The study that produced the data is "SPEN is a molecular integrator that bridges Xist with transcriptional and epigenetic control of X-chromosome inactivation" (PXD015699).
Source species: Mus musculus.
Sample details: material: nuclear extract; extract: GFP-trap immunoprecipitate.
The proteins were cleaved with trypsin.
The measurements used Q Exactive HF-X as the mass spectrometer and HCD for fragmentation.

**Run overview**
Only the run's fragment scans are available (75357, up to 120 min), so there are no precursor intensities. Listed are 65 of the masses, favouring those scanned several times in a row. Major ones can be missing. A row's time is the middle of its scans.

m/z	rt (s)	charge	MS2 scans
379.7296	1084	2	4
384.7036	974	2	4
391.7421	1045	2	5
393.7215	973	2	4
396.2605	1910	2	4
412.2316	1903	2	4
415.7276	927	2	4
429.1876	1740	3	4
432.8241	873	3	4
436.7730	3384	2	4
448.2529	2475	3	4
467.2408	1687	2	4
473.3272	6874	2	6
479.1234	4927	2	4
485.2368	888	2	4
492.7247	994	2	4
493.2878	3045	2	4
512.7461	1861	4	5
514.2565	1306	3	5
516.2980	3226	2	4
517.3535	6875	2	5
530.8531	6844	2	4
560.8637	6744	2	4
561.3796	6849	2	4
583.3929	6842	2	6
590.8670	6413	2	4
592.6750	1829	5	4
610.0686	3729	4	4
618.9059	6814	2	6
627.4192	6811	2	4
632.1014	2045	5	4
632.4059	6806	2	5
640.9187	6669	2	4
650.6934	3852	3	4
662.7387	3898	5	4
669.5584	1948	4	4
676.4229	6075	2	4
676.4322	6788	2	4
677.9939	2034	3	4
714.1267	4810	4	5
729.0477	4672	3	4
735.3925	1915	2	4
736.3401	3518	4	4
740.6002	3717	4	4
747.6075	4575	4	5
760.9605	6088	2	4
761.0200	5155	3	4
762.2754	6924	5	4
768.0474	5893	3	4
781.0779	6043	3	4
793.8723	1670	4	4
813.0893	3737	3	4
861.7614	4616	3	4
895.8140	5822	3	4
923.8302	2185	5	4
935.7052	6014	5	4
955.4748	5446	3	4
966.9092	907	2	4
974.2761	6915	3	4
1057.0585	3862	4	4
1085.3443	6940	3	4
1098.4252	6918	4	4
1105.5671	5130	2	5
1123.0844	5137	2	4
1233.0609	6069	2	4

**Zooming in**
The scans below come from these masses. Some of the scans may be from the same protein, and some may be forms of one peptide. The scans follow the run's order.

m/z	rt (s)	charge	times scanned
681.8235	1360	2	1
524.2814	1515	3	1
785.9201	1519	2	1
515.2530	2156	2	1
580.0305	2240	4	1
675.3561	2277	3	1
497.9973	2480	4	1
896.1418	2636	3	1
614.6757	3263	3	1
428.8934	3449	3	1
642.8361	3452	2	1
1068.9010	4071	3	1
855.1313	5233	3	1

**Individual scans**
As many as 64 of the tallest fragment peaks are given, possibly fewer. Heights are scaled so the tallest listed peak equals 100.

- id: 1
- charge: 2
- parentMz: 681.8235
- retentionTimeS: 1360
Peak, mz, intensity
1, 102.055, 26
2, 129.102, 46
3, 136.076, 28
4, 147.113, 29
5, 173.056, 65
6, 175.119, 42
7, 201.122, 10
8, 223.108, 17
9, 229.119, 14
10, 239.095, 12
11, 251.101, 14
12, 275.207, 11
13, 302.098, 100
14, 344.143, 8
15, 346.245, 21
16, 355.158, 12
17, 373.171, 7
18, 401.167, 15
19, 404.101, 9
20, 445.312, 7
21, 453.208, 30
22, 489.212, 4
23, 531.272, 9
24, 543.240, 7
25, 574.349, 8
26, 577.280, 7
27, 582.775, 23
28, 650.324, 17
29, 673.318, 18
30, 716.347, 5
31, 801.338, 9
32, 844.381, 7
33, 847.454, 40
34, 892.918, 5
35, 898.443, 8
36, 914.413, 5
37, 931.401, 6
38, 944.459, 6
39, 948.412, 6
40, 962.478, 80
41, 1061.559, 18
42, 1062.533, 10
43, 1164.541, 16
Marked peaks:
147.113 → y1+ +K
275.207 → y2+ +K
346.245 → y3+ +A
445.312 → y4+ +V
574.349 → y5+ +E
847.454 → y8+ +GTD
962.478 → y9+ +D
1061.559 → y10+ +V
531.272 → y10++
173.056 → b2+ +GD
302.098 → b3+ +E
401.167 → b4+ +V
129.102 → y1-H2O+
944.459 → y9-H2O+
373.171 → a4+
673.318 → p-NH3++
201.122 → int EV-CO
229.119 → int EV
344.143 → int DEV
102.055 → Imm-E
Rank 1: GDEVDGTDEVAKK (99%)
From: Poly [ADP-ribose] polymerase (Parp1, Q921K2)

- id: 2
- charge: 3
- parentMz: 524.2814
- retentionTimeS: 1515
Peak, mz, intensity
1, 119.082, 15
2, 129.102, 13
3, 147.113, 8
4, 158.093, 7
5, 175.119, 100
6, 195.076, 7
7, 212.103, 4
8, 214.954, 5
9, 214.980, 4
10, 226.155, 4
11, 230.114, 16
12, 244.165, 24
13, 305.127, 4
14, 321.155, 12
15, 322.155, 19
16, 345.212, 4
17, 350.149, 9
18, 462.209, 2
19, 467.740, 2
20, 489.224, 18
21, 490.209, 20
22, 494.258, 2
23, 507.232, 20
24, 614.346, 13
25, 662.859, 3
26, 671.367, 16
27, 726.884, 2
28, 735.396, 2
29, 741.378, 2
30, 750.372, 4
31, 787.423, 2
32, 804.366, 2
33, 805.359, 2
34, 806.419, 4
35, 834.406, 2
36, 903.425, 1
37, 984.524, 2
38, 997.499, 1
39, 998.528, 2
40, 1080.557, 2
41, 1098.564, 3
Marked peaks:
147.113 → y1+ +K
244.165 → y2+ +P
345.212 → y3+ +T
614.346 → y10++
671.367 → y11++ +N
735.396 → y12++ +Q
230.114 → b2+ +TQ
129.102 → y1-H2O+
226.155 → y2-H2O+
662.859 → y11-NH3++
726.884 → y12-NH3++
212.103 → b2-H2O+
Rank 1: TQNPSRKEWVTPK (99%)
From: Poly [ADP-ribose] polymerase (Parp1, Q921K2)

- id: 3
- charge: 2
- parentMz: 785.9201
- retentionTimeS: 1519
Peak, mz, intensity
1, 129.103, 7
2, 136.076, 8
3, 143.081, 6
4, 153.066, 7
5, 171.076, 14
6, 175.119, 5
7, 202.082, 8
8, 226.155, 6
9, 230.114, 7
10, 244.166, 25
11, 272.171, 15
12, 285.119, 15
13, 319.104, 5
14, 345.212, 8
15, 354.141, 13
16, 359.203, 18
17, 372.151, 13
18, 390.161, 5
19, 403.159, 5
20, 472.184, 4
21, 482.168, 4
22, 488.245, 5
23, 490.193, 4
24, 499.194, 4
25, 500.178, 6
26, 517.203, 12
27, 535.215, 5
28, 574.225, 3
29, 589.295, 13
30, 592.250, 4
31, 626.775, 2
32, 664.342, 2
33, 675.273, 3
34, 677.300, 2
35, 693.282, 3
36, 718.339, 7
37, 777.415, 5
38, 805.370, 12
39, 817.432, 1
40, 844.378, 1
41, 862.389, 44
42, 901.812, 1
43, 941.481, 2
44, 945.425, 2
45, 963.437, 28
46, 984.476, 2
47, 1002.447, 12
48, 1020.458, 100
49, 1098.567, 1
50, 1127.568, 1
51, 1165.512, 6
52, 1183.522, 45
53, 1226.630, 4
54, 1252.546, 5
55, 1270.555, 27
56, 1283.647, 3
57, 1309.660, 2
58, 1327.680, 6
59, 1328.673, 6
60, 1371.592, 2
Same neutral mass as scan 2, at another charge and at about the same time. The peaks in common include that scan's b2+, y2+ and y3+.
Marked peaks:
244.166 → y2+ +PK
345.212 → y3+ +T
230.114 → b2+ +TQ
941.481 → b8+
1127.568 → b9+ +W
1226.630 → b10+ +V
1327.680 → b11+ +T
664.342 → b11++
129.103 → y1-H2O+
226.155 → y2-H2O+
1309.660 → b11-H2O+
777.415 → p-NH3++
1328.673 → b11+ isotope
Rank 1: TQNPSRKEWVTPK (90%)
From: Poly [ADP-ribose] polymerase (Parp1, Q921K2)

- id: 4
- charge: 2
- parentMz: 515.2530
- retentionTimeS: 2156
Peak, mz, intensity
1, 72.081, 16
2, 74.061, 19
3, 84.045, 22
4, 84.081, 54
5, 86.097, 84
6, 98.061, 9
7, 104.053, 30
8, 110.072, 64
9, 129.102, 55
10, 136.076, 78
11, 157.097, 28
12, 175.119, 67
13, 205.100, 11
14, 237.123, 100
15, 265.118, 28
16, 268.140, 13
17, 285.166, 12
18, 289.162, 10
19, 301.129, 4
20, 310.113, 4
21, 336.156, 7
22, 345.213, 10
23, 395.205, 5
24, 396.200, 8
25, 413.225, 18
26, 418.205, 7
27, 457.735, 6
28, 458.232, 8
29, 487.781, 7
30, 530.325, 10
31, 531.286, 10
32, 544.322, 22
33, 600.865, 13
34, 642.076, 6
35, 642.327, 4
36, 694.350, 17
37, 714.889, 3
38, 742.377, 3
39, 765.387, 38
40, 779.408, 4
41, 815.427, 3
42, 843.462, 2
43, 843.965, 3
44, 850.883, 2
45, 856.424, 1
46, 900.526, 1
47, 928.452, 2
Marked peaks:
175.119 → y1+ +R
289.162 → y2+ +N
418.205 → y3+ +E
531.286 → y4+ +L
694.350 → y5+ +Y
765.387 → y6+ +A
928.452 → y7+ +Y
265.118 → b2+ +TY
336.156 → b3+ +A
74.061 → a1+
237.123 → a2+
84.045 → Imm-E-H2O
86.097 → Imm-L/I
136.076 → Imm-Y
Rank 1: TYAYLENR (99%)
From: Poly(A) RNA polymerase GLD2 (Tent2, Q91YI6)

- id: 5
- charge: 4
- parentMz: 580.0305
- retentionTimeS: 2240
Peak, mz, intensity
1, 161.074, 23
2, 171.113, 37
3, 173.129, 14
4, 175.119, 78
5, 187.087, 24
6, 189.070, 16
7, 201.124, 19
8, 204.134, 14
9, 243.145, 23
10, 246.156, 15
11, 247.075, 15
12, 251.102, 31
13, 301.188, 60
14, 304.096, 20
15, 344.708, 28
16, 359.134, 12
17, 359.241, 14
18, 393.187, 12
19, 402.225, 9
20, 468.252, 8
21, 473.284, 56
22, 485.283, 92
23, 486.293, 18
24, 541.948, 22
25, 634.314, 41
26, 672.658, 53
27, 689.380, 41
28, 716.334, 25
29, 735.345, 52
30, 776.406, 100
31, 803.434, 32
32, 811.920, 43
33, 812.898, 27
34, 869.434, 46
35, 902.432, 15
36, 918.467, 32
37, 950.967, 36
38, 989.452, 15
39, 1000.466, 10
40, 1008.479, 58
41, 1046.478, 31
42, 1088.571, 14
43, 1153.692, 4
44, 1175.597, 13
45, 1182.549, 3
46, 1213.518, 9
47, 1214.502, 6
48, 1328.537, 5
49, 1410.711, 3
Marked peaks:
175.119 → y1+ +R
246.156 → y2+ +A
359.241 → y3+ +I
473.284 → y4+ +N
344.708 → y6++ +SK
803.434 → y7+ +D
402.225 → y7++
918.467 → y8+ +D
1088.571 → y10+ +GL
1175.597 → y11+ +S
811.920 → y15++
869.434 → y16++ +D
950.967 → y17++ +Y
634.314 → y17+++
1008.479 → y18++ +D
672.658 → y18+++
716.334 → y19+++ +M
735.345 → y20+++ +G
171.113 → b2+ +LG
161.074 → int GM-CO
189.070 → int GM
243.145 → int KN
247.075 → int MD
304.096 → int GMD
Rank 1: LGMDYDGRPHSGLDDSKNIAR (99%)
From: 3'-5' exoribonuclease 1 (Eri1, Q7TMF2)

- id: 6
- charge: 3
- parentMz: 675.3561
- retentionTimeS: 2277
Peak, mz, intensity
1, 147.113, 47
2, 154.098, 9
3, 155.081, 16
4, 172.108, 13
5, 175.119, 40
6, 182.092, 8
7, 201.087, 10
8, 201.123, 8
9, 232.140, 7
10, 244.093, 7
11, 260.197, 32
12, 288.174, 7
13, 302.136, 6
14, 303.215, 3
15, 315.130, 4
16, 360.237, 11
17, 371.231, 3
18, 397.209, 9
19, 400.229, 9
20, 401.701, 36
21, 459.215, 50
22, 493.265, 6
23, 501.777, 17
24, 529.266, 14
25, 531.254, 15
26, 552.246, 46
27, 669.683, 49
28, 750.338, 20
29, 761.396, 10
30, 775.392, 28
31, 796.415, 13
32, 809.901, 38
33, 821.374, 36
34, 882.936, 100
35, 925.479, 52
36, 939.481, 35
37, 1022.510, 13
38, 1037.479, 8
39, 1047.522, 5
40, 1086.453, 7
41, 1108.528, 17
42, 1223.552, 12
Marked peaks:
147.113 → y1+ +K
260.197 → y2+ +L
796.415 → y7+
925.479 → y8+ +E
1022.510 → y9+ +P
400.229 → b3+ +KRD
529.266 → b4+ +E
501.777 → b8++
775.392 → b13++
882.936 → b15++ +SQ
939.481 → b16++ +L
371.231 → y3-NH3+
493.265 → b8-NH3++
809.901 → b14-H2O++
669.683 → p-NH3+++
Rank 1: KRDELGFRPEYSASQLK (99%)
From: Poly [ADP-ribose] polymerase (Parp1, Q921K2)

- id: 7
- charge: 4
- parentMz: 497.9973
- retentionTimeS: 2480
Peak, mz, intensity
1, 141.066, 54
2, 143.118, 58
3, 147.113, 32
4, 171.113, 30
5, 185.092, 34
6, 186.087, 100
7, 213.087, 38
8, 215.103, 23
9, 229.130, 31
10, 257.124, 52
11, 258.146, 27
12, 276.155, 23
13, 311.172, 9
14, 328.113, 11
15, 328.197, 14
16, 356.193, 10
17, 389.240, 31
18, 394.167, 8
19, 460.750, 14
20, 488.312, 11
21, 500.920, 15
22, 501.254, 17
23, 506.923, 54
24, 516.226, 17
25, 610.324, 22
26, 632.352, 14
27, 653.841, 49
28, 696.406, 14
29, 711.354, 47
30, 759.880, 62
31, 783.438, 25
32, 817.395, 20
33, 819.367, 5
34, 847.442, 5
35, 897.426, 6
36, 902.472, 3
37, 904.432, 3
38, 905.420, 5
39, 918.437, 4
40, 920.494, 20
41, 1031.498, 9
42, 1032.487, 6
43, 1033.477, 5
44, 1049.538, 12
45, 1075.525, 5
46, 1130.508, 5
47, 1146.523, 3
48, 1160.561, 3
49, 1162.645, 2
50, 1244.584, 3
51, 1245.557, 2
Marked peaks:
147.113 → y1+ +K
276.155 → y2+ +E
389.240 → y3+ +L
488.312 → y4+ +V
696.406 → y6+ +AH
783.438 → y7+ +S
920.494 → y8+ +H
460.750 → y8++
1049.538 → y9+ +E
610.324 → y11++ +GL
653.841 → y12++ +S
711.354 → y13++ +D
759.880 → y14++ +P
506.923 → y14+++
817.395 → y15++ +D
186.087 → b3+ +GGA
257.124 → b4+ +A
356.193 → b5+ +V
258.146 → y2-H2O+
229.130 → a4+
328.197 → a5+
143.118 → int AV-CO
171.113 → int AV
185.092 → int DP-CO
213.087 → int DP
215.103 → int VD
328.113 → int DPD
Rank 1: GGAAVDPDSGLEHSAHVLEK (99%)
From: Poly [ADP-ribose] polymerase (Parp1, Q921K2)

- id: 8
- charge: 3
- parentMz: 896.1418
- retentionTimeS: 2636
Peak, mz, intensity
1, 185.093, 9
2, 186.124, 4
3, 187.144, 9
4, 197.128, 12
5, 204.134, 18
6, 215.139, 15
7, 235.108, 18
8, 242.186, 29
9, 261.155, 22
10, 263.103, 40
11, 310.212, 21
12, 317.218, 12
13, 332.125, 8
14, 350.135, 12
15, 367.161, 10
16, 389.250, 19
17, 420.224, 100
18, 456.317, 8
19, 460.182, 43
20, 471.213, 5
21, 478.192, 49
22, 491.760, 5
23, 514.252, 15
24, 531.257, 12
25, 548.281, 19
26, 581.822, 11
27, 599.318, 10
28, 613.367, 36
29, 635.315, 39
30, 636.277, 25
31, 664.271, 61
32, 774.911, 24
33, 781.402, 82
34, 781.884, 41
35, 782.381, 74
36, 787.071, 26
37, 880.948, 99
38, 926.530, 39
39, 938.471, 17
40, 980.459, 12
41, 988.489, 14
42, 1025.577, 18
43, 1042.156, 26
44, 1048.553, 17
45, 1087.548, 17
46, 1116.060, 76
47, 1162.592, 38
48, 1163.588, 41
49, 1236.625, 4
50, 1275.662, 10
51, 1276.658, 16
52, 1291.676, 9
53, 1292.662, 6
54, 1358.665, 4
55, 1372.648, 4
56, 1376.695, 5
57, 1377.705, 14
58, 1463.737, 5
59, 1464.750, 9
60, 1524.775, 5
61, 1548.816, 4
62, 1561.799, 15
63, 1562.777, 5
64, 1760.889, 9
Marked peaks:
204.134 → y2+ +GK
261.155 → y3+ +G
389.250 → y4+ +K
1025.577 → y10+
581.822 → y11++ +H
1291.676 → y12+ +E
1548.816 → y15+ +SGL
774.911 → y15++
1760.889 → y17+ +PD
880.948 → y17++
938.471 → y18++ +D
1087.548 → y22++
1116.060 → y23++ +G
787.071 → y24+++ +K
215.139 → b2+ +LT
456.317 → b4+ +LK
926.530 → b10+
1524.775 → b16+
186.124 → y2-H2O+
613.367 → y6-H2O+
197.128 → b2-H2O+
310.212 → b3-H2O+
187.144 → a2+
Rank 1: LTLKGGAAVDPDSGLEHSAHVLEKGGK (90%)
From: Poly [ADP-ribose] polymerase (Parp1, Q921K2)

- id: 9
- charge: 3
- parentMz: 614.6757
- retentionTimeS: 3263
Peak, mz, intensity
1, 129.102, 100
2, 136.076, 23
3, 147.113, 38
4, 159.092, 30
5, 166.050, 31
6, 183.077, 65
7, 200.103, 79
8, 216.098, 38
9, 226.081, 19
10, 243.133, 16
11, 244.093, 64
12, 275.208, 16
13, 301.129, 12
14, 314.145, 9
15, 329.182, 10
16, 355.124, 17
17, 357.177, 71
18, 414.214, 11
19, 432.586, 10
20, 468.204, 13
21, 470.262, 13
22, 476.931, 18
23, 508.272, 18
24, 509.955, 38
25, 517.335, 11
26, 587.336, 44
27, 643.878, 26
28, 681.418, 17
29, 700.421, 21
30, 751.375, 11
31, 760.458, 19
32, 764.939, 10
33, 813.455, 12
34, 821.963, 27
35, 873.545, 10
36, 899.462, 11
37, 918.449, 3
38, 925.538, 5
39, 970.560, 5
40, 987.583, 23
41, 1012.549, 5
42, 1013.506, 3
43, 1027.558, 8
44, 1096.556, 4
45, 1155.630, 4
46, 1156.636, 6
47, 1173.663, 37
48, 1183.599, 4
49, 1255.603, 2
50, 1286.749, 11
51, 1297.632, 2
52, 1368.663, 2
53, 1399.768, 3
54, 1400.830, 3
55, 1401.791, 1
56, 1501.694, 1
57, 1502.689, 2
Marked peaks:
147.113 → y1+ +K
275.208 → y2+ +K
517.335 → y4+ +EL
760.458 → y6+ +KD
873.545 → y7+ +I
987.583 → y8+ +N
1173.663 → y9+ +W
587.336 → y9++
1286.749 → y10+ +I
643.878 → y10++
700.421 → y11++ +L
764.939 → y12++ +E
821.963 → y13++ +N
200.103 → b2+ +AQ
314.145 → b3+ +N
129.102 → y1-H2O+
970.560 → y8-NH3+
1156.636 → y9-NH3+
813.455 → y13-NH3++
183.077 → b2-NH3+
216.098 → int NE-CO
226.081 → int NE-H2O
243.133 → int EL
244.093 → int NE
301.129 → int WN
357.177 → int NEL
414.214 → int IWN
470.262 → int NELI
159.092 → Imm-W
Rank 1: AQNELIWNIKDELKK (99%)
From: Poly [ADP-ribose] polymerase (Parp1, Q921K2)

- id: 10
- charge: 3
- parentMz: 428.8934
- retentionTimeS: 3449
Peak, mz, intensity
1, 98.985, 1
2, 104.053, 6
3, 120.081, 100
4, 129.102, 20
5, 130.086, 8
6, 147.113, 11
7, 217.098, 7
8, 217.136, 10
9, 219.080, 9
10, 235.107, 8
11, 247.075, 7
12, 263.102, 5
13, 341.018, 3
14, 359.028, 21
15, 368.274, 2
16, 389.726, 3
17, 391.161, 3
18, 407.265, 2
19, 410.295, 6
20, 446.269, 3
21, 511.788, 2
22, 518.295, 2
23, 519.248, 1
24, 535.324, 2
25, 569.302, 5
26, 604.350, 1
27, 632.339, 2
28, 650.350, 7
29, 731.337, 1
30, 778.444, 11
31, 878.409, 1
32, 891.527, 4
Marked peaks:
147.113 → y1+ +K
407.265 → y3+ +FL
535.324 → y4+ +Q
650.350 → y5+ +D
778.444 → y6+ +K
389.726 → y6++
891.527 → y7+ +I
446.269 → y7++
511.788 → y8++ +M
569.302 → y9++ +D
263.102 → b2+ +FD
878.409 → b7+
129.102 → y1-H2O+
130.086 → y1-NH3+
518.295 → y4-NH3+
632.339 → y5-H2O+
235.107 → a2+
219.080 → int DM-CO
247.075 → int DM
391.161 → int DQF
104.053 → Imm-M
120.081 → Imm-F
Rank 1: FDMIKDQFLK (99%)
From: Poly(A) RNA polymerase GLD2 (Tent2, Q91YI6)

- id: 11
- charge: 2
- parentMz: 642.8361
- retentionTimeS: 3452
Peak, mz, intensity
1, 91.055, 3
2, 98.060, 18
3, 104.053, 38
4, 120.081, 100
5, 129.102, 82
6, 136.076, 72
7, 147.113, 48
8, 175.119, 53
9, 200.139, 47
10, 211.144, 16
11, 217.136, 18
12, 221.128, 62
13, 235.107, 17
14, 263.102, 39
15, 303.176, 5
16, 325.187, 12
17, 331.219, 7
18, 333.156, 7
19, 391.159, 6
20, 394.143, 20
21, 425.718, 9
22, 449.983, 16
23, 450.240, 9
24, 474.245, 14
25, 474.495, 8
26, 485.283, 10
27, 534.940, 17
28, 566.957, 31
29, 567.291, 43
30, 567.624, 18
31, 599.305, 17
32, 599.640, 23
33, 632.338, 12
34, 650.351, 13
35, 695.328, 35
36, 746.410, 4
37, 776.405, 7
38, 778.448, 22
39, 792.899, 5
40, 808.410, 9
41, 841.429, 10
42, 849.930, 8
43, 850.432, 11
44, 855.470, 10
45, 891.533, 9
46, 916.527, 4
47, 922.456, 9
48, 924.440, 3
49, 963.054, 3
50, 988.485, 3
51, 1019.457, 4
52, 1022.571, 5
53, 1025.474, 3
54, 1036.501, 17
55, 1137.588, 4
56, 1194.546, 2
Same neutral mass as scan 10, at another charge and at about the same time. Recurring here: scan 10's b2+, y1+, y5+, y6+ and y7+.
Marked peaks:
147.113 → y1+ +K
650.351 → y5+
778.448 → y6+ +K
891.533 → y7+ +I
1022.571 → y8+ +M
1137.588 → y9+ +D
263.102 → b2+ +FD
394.143 → b3+ +M
1025.474 → b8+
129.102 → y1-H2O+
632.338 → y5-H2O+
235.107 → a2+
391.159 → int DQF
104.053 → Imm-M
120.081 → Imm-F
Rank 1: FDMIKDQFLK (99%)
From: Poly(A) RNA polymerase GLD2 (Tent2, Q91YI6)
Likely interfering peptide: TFNNIMNFQR (2+, m/z 642.81): y1+ 175.119, y2+ 303.176, y5+ 695.328, y6+ 808.410, y7+ 922.456, y8+ 1036.501

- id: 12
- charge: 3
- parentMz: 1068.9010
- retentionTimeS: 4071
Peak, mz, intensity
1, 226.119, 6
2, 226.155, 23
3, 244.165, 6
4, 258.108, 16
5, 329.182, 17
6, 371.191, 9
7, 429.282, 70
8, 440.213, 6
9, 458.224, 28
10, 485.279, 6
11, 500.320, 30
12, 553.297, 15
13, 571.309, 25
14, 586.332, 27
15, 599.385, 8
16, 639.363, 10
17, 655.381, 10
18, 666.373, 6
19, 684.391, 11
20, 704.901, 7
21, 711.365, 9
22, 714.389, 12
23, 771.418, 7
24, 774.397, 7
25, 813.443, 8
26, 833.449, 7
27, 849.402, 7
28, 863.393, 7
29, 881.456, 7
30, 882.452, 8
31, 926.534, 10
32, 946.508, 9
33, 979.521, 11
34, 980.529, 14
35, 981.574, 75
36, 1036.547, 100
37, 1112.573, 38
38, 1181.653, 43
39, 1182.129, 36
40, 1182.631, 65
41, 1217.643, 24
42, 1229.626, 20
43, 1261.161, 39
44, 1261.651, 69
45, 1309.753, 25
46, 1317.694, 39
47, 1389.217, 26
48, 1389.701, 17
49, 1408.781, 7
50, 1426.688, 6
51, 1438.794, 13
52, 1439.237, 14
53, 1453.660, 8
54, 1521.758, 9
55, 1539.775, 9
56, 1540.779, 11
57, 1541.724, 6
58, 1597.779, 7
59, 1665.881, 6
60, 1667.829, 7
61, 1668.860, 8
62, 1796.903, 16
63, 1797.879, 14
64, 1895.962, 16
Marked peaks:
429.282 → y4+
500.320 → y5+ +A
599.385 → y6+ +V
981.574 → y10+
1181.653 → y12+ +AE
1309.753 → y13+ +K
655.381 → y13++
704.901 → y14++ +V
833.449 → y17++ +GAE
1182.129 → y23++
1217.643 → y24++ +A
1261.161 → y25++ +S
1317.694 → y26++ +L
329.182 → b3+ +SLQ
458.224 → b4+ +E
571.309 → b5+ +L
684.391 → b6+ +L
771.418 → b7+ +S
979.521 → b9+ +AH
1539.775 → b14+
1667.829 → b16+ +GA
1796.903 → b17+ +E
1895.962 → b18+ +V
1112.573 → b21++ +KAE
440.213 → b4-H2O+
553.297 → b5-H2O+
666.373 → b6-H2O+
1521.758 → b14-H2O+
226.155 → int PK
258.108 → int QE
371.191 → int LQE
1182.631 → y23++ isotope
1540.779 → b14+ isotope
Rank 1: SLQELLSAHSLSSWGAEVKAEPGEVVAPKGK (99%)
From: Poly [ADP-ribose] polymerase (Parp1, Q921K2)

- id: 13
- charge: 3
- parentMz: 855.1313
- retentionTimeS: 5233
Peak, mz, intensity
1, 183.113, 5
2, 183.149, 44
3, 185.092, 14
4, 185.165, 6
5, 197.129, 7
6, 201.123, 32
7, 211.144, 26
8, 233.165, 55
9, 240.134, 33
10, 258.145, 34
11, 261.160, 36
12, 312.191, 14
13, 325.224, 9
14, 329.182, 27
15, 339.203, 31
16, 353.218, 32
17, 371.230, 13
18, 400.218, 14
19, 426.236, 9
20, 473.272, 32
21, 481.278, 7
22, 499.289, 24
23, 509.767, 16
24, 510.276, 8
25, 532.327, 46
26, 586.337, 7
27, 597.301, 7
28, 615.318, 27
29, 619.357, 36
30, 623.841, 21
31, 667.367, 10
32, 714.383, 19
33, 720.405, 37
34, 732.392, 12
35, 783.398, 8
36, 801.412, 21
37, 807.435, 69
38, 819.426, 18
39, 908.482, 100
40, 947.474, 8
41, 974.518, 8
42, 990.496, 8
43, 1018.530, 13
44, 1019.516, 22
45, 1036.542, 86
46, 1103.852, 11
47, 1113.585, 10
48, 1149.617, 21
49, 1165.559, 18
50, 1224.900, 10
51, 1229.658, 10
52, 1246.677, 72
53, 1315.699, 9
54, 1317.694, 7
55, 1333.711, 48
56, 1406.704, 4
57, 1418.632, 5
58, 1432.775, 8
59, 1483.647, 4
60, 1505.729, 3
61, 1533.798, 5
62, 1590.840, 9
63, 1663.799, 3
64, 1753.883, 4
Marked peaks:
532.327 → y4+
619.357 → y5+ +S
720.405 → y6+ +T
807.435 → y7+ +S
908.482 → y8+ +T
1036.542 → y9+ +Q
1149.617 → y10+ +I
1246.677 → y11+ +P
623.841 → y11++
1333.711 → y12+ +S
667.367 → y12++
1432.775 → y13+ +V
1533.798 → y14+ +T
1590.840 → y15+ +G
1753.883 → y16+ +Y
258.145 → b3+ +AVS
371.230 → b4+ +L
499.289 → b5+ +Q
1317.694 → b13+
1018.530 → y9-H2O+
1019.516 → y9-NH3+
509.767 → y9-H2O++
1229.658 → y11-NH3+
615.318 → y11-NH3++
1315.699 → y12-H2O+
240.134 → b3-H2O+
353.218 → b4-H2O+
481.278 → b5-H2O+
1113.585 → b11-H2O+
183.113 → int SL-H2O
183.149 → int PL-CO
185.092 → int SP
201.123 → int SL
211.144 → int PL
233.165 → int LF-CO
261.160 → int LF
312.191 → int PLT
329.182 → int SLQ
339.203 → int LQP
426.236 → int SLQP
Rank 1: AVSLQPLTYGTVSPIQTSTSPLFR (99%)
From: Poly(A) RNA polymerase GLD2 (Tent2, Q91YI6)

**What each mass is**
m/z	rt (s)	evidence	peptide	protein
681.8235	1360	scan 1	GDEVDGTDEVAKK	Parp1
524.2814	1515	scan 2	TQNPSRKEWVTPK	Parp1
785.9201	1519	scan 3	TQNPSRKEWVTPK	Parp1
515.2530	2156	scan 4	TYAYLENR	Tent2
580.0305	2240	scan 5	LGMDYDGRPHSGLDDSKNIAR	Eri1
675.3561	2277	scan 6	KRDELGFRPEYSASQLK	Parp1
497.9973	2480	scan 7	GGAAVDPDSGLEHSAHVLEK	Parp1
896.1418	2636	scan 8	LTLKGGAAVDPDSGLEHSAHVLEKGGK	Parp1
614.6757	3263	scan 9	AQNELIWNIKDELKK	Parp1
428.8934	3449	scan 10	FDMIKDQFLK	Tent2
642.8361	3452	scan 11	FDMIKDQFLK	Tent2
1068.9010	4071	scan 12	SLQELLSAHSLSSWGAEVKAEPGEVVAPKGK	Parp1
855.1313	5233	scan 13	AVSLQPLTYGTVSPIQTSTSPLFR	Tent2

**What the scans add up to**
- Scans 1, 2, 3, 6, 7, 8, 9 and 12: 7 peptides of Poly [ADP-ribose] polymerase (Parp1, Q921K2). These scans cover residues 166-182, 210-222, 241-255, 326-338, 469-499 and 525-551 of its 1014 residues.
- Scans 4, 10, 11 and 13: 3 peptides of Poly(A) RNA polymerase GLD2 (Tent2, Q91YI6). These scans cover residues 50-73, 296-303 and 451-460 of its 484 residues.